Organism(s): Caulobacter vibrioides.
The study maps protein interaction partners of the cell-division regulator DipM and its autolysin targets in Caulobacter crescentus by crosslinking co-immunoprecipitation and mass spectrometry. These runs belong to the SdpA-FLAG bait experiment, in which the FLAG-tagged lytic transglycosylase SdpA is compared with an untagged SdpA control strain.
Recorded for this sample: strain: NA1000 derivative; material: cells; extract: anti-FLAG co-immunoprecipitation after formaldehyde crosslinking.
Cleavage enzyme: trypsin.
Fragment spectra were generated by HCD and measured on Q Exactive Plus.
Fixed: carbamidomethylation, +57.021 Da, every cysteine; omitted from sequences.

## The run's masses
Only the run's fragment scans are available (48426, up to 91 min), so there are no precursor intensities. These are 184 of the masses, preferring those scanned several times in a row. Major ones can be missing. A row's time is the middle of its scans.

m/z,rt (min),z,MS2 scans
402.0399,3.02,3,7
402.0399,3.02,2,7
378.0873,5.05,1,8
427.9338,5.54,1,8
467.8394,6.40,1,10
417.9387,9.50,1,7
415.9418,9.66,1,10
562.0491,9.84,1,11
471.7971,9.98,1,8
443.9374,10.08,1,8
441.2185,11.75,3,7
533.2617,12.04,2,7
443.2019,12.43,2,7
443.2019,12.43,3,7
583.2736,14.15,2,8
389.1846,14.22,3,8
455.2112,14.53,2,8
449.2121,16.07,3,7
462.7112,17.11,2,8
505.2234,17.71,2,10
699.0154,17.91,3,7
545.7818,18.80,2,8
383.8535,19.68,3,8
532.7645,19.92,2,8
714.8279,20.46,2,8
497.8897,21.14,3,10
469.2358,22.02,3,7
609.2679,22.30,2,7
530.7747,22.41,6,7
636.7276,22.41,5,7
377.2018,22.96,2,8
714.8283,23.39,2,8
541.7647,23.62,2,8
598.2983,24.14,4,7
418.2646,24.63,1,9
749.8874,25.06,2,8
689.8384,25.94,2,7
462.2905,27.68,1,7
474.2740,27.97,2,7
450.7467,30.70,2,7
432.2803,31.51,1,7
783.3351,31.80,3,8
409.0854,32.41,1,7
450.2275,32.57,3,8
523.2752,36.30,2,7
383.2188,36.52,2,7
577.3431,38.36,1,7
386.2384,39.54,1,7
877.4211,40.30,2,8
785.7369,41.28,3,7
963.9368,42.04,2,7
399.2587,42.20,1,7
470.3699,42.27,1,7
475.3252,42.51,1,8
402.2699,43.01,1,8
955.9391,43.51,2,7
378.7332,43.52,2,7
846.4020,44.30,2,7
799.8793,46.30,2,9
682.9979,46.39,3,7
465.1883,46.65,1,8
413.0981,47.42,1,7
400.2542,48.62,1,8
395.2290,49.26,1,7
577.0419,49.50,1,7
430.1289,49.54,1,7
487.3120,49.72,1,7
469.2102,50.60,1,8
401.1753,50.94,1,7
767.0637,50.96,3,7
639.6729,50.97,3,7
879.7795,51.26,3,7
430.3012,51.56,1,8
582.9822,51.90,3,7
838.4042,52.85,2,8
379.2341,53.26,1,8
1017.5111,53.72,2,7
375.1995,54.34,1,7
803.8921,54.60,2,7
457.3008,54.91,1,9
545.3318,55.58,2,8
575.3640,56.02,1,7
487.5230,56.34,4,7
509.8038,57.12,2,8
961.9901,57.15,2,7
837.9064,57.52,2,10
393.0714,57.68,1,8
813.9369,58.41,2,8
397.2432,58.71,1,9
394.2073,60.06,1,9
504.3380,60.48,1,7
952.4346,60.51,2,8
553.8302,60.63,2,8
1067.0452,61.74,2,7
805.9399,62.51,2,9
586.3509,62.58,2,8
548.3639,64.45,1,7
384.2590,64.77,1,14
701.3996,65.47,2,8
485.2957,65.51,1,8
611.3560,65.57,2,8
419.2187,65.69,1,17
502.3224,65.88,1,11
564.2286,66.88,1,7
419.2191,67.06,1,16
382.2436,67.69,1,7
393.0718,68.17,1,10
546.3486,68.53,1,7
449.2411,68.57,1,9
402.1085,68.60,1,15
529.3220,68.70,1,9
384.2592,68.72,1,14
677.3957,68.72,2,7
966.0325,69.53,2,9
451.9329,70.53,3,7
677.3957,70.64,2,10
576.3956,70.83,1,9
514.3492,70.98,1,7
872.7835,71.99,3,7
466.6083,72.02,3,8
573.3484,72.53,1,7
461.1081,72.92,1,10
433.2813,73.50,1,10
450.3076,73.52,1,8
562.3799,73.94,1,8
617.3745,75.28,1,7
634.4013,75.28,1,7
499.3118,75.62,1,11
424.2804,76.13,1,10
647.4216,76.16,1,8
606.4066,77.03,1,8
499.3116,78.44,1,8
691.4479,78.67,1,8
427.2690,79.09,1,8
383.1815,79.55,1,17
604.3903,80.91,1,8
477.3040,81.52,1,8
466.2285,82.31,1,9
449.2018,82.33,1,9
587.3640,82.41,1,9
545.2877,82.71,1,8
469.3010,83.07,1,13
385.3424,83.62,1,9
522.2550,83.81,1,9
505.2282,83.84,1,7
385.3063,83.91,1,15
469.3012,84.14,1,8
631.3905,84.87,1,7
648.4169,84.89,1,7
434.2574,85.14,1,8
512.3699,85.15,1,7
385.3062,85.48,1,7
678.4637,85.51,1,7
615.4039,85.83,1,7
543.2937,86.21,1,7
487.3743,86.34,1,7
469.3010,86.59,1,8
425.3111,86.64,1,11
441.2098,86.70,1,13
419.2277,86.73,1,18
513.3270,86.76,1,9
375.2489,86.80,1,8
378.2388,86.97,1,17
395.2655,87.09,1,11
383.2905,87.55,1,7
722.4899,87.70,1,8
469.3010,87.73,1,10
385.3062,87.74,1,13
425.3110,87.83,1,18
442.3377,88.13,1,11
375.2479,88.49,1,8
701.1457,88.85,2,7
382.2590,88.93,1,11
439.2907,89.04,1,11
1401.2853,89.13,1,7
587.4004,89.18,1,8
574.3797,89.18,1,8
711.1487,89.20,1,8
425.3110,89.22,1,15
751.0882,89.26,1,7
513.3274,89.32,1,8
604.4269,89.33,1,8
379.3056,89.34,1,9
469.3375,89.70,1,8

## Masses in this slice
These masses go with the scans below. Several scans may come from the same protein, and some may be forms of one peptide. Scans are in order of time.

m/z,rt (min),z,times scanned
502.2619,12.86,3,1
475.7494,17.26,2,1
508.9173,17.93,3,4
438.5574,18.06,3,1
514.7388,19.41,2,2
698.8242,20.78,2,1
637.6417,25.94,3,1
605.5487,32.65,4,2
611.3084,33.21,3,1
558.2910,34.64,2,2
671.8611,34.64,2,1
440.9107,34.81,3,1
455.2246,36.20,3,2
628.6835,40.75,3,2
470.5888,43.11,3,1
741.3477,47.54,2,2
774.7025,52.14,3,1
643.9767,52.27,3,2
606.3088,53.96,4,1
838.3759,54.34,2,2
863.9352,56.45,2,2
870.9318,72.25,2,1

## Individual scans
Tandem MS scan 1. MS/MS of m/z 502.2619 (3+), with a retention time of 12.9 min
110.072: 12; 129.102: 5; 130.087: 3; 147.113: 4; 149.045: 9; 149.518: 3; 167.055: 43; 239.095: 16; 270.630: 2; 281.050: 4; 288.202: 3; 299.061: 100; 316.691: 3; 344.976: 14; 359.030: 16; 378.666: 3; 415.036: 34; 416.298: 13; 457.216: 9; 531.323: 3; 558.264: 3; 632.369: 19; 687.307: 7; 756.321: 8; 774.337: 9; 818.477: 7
Match: GRGADTESVTDLRK
Assignment confidence: confident
Labelled peaks:
632.369  y5+
416.298  y3+
457.216  b5+
774.337  b8+
756.321  b8-H2O+
818.477  y7+
687.307  b7+
129.102  y1-H2O+
147.113  y1+
558.264  b6+
531.323  y4+
378.666  b8-H2O++
130.087  y1-NH3+
316.691  y5++
270.630  b6-H2O++

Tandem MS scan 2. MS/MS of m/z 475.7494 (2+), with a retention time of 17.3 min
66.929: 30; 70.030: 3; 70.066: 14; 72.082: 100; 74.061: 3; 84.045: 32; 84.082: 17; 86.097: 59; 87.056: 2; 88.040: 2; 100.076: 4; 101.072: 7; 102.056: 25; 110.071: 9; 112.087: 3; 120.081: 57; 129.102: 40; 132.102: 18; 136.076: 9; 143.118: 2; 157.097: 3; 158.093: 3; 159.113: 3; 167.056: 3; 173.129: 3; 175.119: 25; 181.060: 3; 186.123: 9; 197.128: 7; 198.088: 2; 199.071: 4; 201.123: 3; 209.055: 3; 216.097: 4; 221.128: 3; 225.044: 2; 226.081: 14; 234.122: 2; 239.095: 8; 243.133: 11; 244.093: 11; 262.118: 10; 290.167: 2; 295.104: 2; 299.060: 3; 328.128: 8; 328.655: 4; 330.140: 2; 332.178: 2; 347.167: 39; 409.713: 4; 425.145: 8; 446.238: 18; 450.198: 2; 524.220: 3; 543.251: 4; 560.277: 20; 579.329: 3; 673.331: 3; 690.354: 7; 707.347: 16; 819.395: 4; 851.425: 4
Match: VGKYNQEI
Assignment confidence: possible
Labelled peaks:
72.082  imm V
86.097  imm L/I
129.102  a2+
84.045  imm E-H2O
102.056  imm E
132.102  y1+
84.082  imm K-NH3
243.133  y2-H2O+
136.076  imm Y
101.072  imm Q
690.354  b6+
819.395  b7+
851.425  y7+
673.331  b6-NH3+
157.097  b2+
87.056  imm N
Probable second peptide in the scan: ENFNVGDR (2+, m/z 475.72): y1+ 175.119, b2+ 244.093, y3+ 347.167, y4+ 446.238, y5+ 560.277, y6+ 707.347

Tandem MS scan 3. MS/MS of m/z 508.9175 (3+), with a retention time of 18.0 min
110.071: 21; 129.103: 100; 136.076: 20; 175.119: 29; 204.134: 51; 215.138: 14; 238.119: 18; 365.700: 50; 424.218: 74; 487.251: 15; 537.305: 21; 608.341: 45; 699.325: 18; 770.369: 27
Match: KATGEPDAM[Oxidation]AIGYGK
Assignment confidence: confident
Labelled peaks:
129.103  y1-H2O+
424.218  y4+
204.134  y2+
608.341  y6+
770.369  b8+
537.305  y5+
136.076  imm Y
699.325  b7+
487.251  b5+

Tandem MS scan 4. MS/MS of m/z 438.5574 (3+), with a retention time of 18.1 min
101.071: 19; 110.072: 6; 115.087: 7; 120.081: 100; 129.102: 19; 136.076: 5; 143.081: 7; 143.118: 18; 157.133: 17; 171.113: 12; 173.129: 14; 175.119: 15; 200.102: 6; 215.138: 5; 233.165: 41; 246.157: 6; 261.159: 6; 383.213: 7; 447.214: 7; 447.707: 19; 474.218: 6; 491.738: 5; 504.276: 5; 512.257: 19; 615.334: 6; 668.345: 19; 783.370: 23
Match: FLAAQDGVEHAR
Assignment confidence: confident
Labelled peaks:
120.081  imm F
233.165  a2+
783.370  y7+
447.707  y8-NH3++
668.345  y6+
512.257  y4+
101.071  imm Q
175.119  y1+
115.087  internal AA-CO
143.081  internal AA
447.214  y8-H2O++
383.213  y3+
261.159  b2+
246.157  y2+
200.102  internal AQ
110.072  imm H
491.738  y9++

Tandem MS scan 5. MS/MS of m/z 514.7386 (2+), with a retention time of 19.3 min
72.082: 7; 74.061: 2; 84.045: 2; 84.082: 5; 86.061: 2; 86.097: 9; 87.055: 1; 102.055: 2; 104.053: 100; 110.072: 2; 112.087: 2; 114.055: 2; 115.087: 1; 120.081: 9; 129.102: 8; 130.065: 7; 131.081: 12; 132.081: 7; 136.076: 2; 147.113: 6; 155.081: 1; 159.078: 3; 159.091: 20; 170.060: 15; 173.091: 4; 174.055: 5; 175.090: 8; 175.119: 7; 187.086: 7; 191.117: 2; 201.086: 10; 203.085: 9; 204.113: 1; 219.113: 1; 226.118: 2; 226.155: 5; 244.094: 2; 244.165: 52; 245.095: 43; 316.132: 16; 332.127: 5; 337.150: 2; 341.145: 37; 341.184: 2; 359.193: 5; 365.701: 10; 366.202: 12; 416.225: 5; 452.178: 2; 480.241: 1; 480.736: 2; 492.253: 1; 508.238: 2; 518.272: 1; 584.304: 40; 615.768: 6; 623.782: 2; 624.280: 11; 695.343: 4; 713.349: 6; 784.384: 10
Match: [Acetyl]-AMAEPQDPK
Assignment confidence: confident
Labelled peaks:
104.053  imm M
244.165  y2+
245.095  b2+
584.304  y5+
341.145  internal PQD
316.132  b3+
784.384  y7+
201.086  internal AE
203.085  internal MA
129.102  y1-H2O+
175.090  internal MA-CO
147.113  y1+
713.349  y6+
84.082  imm K-NH3
359.193  y3+
332.127  internal MAE
226.155  y2-H2O+
695.343  y6-H2O+
173.091  internal AE-CO
102.055  imm E
114.055  b1+
226.118  internal PQ
341.184  y3-H2O+
86.061  a1+
244.094  internal QD
84.045  imm E-H2O

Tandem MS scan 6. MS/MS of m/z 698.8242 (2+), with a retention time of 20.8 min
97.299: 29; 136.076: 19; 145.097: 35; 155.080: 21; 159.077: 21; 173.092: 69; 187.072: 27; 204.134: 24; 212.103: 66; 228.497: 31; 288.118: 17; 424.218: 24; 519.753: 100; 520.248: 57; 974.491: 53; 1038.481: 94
Match: ATGEPDAM[Oxidation]AIGYGK
Assignment confidence: probable
Labelled peaks:
519.753  y10++
1038.481  y10+
173.092  b2+
212.103  b3-H2O+
974.491  y10-CH4SO+
145.097  a2+
187.072  internal GE
424.218  y4+
204.134  y2+
155.080  b2-H2O+
159.077  internal TG
136.076  imm Y
288.118  internal TGE

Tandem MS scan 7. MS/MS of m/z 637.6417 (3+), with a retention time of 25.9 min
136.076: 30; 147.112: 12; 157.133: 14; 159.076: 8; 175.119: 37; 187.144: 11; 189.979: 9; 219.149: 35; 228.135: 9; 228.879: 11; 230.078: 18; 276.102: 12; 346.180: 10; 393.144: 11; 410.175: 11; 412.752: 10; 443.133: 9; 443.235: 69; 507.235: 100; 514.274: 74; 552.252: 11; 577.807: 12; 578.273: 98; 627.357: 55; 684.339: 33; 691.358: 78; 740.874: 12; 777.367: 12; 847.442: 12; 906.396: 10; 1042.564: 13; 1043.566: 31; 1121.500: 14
Match: no reliable match

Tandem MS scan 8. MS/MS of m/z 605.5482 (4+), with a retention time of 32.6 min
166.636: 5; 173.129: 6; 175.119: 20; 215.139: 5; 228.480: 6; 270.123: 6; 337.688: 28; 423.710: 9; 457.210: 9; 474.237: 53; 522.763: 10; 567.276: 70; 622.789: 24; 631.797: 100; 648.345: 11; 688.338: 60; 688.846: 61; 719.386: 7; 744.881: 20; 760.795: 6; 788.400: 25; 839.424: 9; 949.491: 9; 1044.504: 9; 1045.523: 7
Match: AKQHDYTSLIEWTGDRGQGTR
Assignment confidence: probable
Labelled peaks:
631.797  y11++
567.276  y10++
688.846  y12++ M+1
688.338  y12++
474.237  y9++
337.688  y6++
788.400  y14++
622.789  y11-H2O++
175.119  y1+
744.881  y13++
522.763  b9++
457.210  b8-H2O++
1044.504  b9+
423.710  y8++

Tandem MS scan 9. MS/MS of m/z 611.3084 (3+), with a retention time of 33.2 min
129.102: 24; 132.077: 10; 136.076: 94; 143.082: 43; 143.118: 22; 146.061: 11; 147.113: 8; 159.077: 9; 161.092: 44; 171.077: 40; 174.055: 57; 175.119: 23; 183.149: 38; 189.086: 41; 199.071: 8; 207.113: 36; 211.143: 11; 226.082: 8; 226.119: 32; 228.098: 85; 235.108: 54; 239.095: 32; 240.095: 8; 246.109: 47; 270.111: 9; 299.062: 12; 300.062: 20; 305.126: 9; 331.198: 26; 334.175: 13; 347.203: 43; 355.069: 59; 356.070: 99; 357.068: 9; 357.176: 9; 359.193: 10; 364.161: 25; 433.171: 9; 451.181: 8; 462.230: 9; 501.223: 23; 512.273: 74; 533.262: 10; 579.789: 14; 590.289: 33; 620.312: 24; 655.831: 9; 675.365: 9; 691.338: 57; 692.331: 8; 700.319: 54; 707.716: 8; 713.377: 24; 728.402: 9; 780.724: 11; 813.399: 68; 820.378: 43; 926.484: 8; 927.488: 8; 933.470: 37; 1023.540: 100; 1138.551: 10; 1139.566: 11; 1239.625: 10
Match: STGLYATDPILAQHGCK
Assignment confidence: probable
Labelled peaks:
1023.540  y9+
136.076  imm Y
228.098  b3-H2O+
512.273  y9++
813.399  y7+
700.319  y6+
235.108  internal YA
246.109  b3+
161.092  a2+
189.086  b2+
171.077  b2-H2O+
183.149  internal PI-CO
207.113  internal YA-CO
331.198  a4+
364.161  y3+
129.102  y1-H2O+
620.312  y11++
501.223  y4+
334.175  internal GLY
211.143  internal PI
1239.625  y11+
1138.551  y10+
359.193  b4+
655.831  y12++
159.077  internal TG
147.113  y1+
451.181  internal YATD
927.488  y8+ M+1
926.484  y8+

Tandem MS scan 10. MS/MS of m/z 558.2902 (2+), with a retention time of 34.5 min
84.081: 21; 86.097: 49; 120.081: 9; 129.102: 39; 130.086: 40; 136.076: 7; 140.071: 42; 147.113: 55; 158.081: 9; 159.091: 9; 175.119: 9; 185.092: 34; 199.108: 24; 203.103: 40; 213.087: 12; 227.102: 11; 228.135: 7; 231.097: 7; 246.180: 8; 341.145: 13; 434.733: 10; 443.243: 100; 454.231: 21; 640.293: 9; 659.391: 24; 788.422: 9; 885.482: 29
Match: ETPENLWVK
Assignment confidence: confident
Labelled peaks:
443.243  y7++
147.113  y1+
86.097  imm L/I
203.103  a2+
130.086  y1-NH3+
129.102  y1-H2O+
885.482  y7+
199.108  internal TP
659.391  y5+
454.231  internal PENL
84.081  imm K-NH3
341.145  internal PEN
213.087  b2-H2O+
227.102  internal PE
434.733  y7-NH3++
788.422  y6+
159.091  imm W
246.180  y2+
228.135  internal NL
231.097  b2+

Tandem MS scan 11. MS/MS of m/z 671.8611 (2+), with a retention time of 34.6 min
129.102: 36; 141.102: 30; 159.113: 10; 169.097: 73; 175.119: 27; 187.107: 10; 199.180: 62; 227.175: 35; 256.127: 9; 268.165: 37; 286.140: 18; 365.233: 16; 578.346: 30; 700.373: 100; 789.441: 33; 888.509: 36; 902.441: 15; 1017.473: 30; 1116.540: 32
Match: LIVDAMPATAQGR
Assignment confidence: probable
Labelled peaks:
700.373  y7+
169.097  internal PA
199.180  a2+
227.175  b2+
1116.540  y11+
1017.473  y10+
141.102  internal PA-CO
175.119  y1+
286.140  internal VDA
902.441  y9+

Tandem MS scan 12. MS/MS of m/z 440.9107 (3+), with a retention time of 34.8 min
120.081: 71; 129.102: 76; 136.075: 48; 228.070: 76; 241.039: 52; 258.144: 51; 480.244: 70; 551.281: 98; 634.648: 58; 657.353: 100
Match: KSAELGALAGFEK
Assignment confidence: probable
Labelled peaks:
657.353  b7+
551.281  y5+
129.102  y1-H2O+
120.081  imm F
480.244  y4+
258.144  y2-H2O+

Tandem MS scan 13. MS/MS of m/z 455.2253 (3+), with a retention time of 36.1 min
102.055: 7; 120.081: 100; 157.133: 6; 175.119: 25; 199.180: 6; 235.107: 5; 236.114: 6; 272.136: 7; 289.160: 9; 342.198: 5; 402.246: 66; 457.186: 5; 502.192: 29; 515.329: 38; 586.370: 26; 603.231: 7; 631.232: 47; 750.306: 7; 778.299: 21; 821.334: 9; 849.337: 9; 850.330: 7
Match: DRDDEFAILNR
Assignment confidence: confident
Labelled peaks:
120.081  imm F
402.246  y3+
631.232  b5+
515.329  y4+
502.192  b4+
586.370  y5+
175.119  y1+
778.299  b6+
849.337  b7+
289.160  y2+
750.306  a6+
272.136  b2+
102.055  imm E

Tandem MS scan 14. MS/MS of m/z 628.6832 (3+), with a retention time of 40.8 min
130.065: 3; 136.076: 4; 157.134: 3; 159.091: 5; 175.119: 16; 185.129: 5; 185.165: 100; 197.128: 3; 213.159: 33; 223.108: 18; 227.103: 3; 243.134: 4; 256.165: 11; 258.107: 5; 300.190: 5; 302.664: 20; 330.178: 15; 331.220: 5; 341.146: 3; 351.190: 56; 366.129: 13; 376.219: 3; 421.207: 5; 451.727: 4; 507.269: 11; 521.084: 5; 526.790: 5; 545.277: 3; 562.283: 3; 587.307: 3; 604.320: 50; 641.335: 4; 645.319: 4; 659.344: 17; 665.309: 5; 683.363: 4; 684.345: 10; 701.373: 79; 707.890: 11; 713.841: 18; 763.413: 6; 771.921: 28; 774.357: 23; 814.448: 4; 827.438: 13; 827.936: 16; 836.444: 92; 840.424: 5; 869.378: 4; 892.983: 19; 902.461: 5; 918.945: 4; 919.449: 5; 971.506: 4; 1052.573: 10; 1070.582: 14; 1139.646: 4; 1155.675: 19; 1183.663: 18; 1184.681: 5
Match: VIEQTIRETLPPGFQR
Assignment confidence: confident
Labelled peaks:
185.165  a2+
836.444  y14++
701.373  y6+
351.190  y6++
604.320  y5+
213.159  b2+
771.921  y13++
302.664  y5++
1155.675  a10+
892.983  y15++
1183.663  b10+
175.119  y1+
827.936  y14-NH3++
1070.582  b9+
827.438  y14-H2O++
507.269  y4+
707.890  y12++
1052.573  b9-H2O+
684.345  y6-NH3+
763.413  y13-NH3++
526.790  b9-H2O++
258.107  internal EQ
814.448  y7+
243.134  internal IE

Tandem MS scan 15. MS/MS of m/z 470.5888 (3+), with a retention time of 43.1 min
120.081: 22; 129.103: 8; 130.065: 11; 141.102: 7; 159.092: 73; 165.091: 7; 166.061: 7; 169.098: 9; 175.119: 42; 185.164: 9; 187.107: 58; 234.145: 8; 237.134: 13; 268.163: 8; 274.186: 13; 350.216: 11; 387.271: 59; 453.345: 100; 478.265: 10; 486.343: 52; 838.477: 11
Match: VHLEDGSWVLVR
Assignment confidence: confident
Labelled peaks:
159.092  imm W
387.271  y3+
486.343  y4+
175.119  y1+
274.186  y2+
237.134  b2+
350.216  b3+

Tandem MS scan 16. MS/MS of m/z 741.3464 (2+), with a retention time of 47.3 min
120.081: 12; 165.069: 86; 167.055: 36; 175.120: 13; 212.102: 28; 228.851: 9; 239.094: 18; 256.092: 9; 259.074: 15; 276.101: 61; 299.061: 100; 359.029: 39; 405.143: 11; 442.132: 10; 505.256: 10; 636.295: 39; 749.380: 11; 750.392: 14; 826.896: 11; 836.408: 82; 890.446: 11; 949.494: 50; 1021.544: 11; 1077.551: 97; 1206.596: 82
Match: M[Oxidation]QEGALSLMQMAR
Assignment confidence: confident
Labelled peaks:
1077.551  y10+
1206.596  y11+
836.408  y7+
276.101  b2+
949.494  y8+
636.295  y5+
212.102  b2-CH4SO+
259.074  b2-NH3+
175.120  y1+
405.143  b3+
749.380  y6+
505.256  y4+

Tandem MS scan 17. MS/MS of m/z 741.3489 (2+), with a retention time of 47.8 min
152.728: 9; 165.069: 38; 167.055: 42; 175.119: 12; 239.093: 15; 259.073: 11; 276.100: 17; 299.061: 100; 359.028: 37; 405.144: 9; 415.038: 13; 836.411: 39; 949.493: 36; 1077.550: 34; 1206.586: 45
Same precursor as scan 16. The peaks in common include that scan's b2+, b3+, y1+, y7+, y8+, y10+ and y11+.
Match: M[Oxidation]QEGALSLMQMAR
Assignment confidence: probable
Labelled peaks:
1206.586  y11+
836.411  y7+
949.493  y8+
1077.550  y10+
276.100  b2+
175.119  y1+
259.073  b2-NH3+
405.144  b3+

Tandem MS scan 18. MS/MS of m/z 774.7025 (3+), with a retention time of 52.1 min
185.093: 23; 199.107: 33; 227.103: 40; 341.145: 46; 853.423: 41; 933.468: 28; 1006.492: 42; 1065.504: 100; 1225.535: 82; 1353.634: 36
Match: ETPENLWVKCPDTGEMIFR
Assignment confidence: probable
Labelled peaks:
1065.504  y9+
1225.535  y10+
341.145  internal PEN
853.423  y7+
227.103  internal PE
1353.634  y11+
199.107  internal TP

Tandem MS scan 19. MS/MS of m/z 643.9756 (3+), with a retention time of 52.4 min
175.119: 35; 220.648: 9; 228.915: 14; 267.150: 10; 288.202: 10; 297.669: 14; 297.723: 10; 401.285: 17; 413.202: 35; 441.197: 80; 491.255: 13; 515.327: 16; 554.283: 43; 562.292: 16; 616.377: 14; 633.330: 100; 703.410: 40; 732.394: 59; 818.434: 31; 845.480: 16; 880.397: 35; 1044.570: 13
Match: FFLHYGDMTDSTNLIR
Assignment confidence: confident
Labelled peaks:
703.410  y6+
175.119  y1+
880.397  b7+
818.434  y7+
401.285  y3+
515.327  y4+
616.377  y5+
267.150  a2+
288.202  y2+

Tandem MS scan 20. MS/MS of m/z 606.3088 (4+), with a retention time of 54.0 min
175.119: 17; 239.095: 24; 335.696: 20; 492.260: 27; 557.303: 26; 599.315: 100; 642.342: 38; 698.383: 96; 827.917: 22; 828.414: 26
Match: IVRDDVFTSIHIEEFEVM[Oxidation]AR
Assignment confidence: probable
Labelled peaks:
599.315  b5+
698.383  b6+
642.342  b11++
492.260  y4+
557.303  y5-CH4SO+
175.119  y1+

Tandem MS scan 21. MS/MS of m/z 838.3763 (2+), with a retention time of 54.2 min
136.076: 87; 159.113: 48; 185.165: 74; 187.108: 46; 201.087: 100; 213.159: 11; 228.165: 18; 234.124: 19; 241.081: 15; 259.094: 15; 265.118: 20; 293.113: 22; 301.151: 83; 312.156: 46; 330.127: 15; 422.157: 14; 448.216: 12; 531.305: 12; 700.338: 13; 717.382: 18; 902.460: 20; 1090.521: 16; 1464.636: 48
Match: SVNFPVDYAATYEEA
Assignment confidence: possible
Labelled peaks:
201.087  y2-H2O+
136.076  imm Y
301.151  b3+
159.113  a2+
187.108  b2+
312.156  internal PVD
293.113  internal YE
265.118  internal TY
241.081  internal EE-H2O
259.094  internal EE
330.127  y3-H2O+
422.157  internal YEE
448.216  b4+

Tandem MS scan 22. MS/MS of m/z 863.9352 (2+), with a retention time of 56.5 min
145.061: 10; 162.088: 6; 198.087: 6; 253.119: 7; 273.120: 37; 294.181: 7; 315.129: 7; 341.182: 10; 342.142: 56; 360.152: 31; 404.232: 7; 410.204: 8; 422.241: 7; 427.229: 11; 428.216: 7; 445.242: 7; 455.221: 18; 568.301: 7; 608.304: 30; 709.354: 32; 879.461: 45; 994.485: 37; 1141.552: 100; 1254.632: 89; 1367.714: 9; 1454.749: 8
Match: SGQSILFDGLTGEQFK
Assignment confidence: confident
Labelled peaks:
1141.552  y10+
1254.632  y11+
342.142  b4-H2O+
879.461  y8+
273.120  b3+
994.485  y9+
709.354  y6+
360.152  b4+
608.304  y5+
455.221  b5-H2O+
145.061  b2+
1367.714  y12+
1454.749  y13+
404.232  y3-H2O+
315.129  internal GEQ
422.241  y3+
294.181  y2+

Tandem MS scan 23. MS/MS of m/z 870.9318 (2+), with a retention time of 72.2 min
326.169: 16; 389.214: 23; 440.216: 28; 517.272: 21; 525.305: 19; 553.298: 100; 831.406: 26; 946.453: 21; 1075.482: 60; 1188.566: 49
Match: [Gln->pyro-Glu]-QITNLLEDWQQGGQK
Assignment confidence: confident
Labelled peaks:
553.298  b5+
1075.482  y9+
1188.566  y10+
440.216  b4+
831.406  y7+
389.214  y4+
517.272  y5+
525.305  a5+
326.169  b3+

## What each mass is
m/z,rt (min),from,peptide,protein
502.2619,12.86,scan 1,GRGADTESVTDLRK,Carboxypeptidase S1 (A0A0H3CDB9)
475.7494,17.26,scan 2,VGKYNQEI (uncertain),"Phosphomannomutase/phosphoglucomutase (A0A0H3CAF5), if the peptide is right"
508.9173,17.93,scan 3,KATGEPDAM[Oxidation]AIGYGK,accD
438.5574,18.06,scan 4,FLAAQDGVEHAR,Dihydropteroate synthase (A0A0H3CCU6)
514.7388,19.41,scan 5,[Acetyl]-AMAEPQDPK,accD
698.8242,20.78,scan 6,ATGEPDAM[Oxidation]AIGYGK,accD
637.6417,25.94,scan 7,no label,-
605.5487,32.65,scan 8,AKQHDYTSLIEWTGDRGQGTR,General stress protein 17O (A0A0H3C729)
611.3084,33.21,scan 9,STGLYATDPILAQHGCK,Phosphomannomutase/phosphoglucomutase (A0A0H3CAF5)
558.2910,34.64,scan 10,ETPENLWVK,accD
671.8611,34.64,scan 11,LIVDAMPATAQGR,Carboxypeptidase S1 (A0A0H3CDB9)
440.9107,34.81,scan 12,KSAELGALAGFEK,Phosphomannomutase/phosphoglucomutase (A0A0H3CAF5)
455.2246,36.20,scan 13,DRDDEFAILNR,rpoB
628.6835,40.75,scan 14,VIEQTIRETLPPGFQR,accD
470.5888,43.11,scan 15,VHLEDGSWVLVR,Phosphomannomutase/phosphoglucomutase (A0A0H3CAF5)
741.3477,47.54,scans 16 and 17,M[Oxidation]QEGALSLMQMAR,accD
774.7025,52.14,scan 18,ETPENLWVKCPDTGEMIFR,accD
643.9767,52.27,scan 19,FFLHYGDMTDSTNLIR,gmd
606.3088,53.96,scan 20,IVRDDVFTSIHIEEFEVM[Oxidation]AR,rpoB
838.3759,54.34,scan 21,SVNFPVDYAATYEEA (uncertain),"General stress protein 17O (A0A0H3C729), if the peptide is right"
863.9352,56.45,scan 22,SGQSILFDGLTGEQFK,rpoB
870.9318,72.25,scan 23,[Gln->pyro-Glu]-QITNLLEDWQQGGQK,rpoB

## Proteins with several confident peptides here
- Scans 1 and 11: 2 peptides of Carboxypeptidase S1 (CCNA_03531, A0A0H3CDB9). These scans cover residues 418-431 and 459-471 of its 504 residues.
- Scans 3, 5, 6, 10, 14, 16, 17 and 18: 7 peptides of Acetyl-coenzyme A carboxylase carboxyl transferase subunit beta (accD, B8H660). These scans cover residues 2-10, 40-58, 121-135, 188-200 and 253-268 of its 307 residues.
- Scans 9, 12 and 15: 3 peptides of Phosphomannomutase/phosphoglucomutase (CCNA_02347, A0A0H3CAF5). These scans cover residues 303-319, 333-345 and 443-454 of its 498 residues. Scan 2 may belong here too.
- Scans 13, 20, 22 and 23: 4 peptides of DNA-directed RNA polymerase subunit beta (rpoB, B8GZW7). These scans cover residues 828-847, 965-975, 1145-1159 and 1221-1236 of its 1356 residues.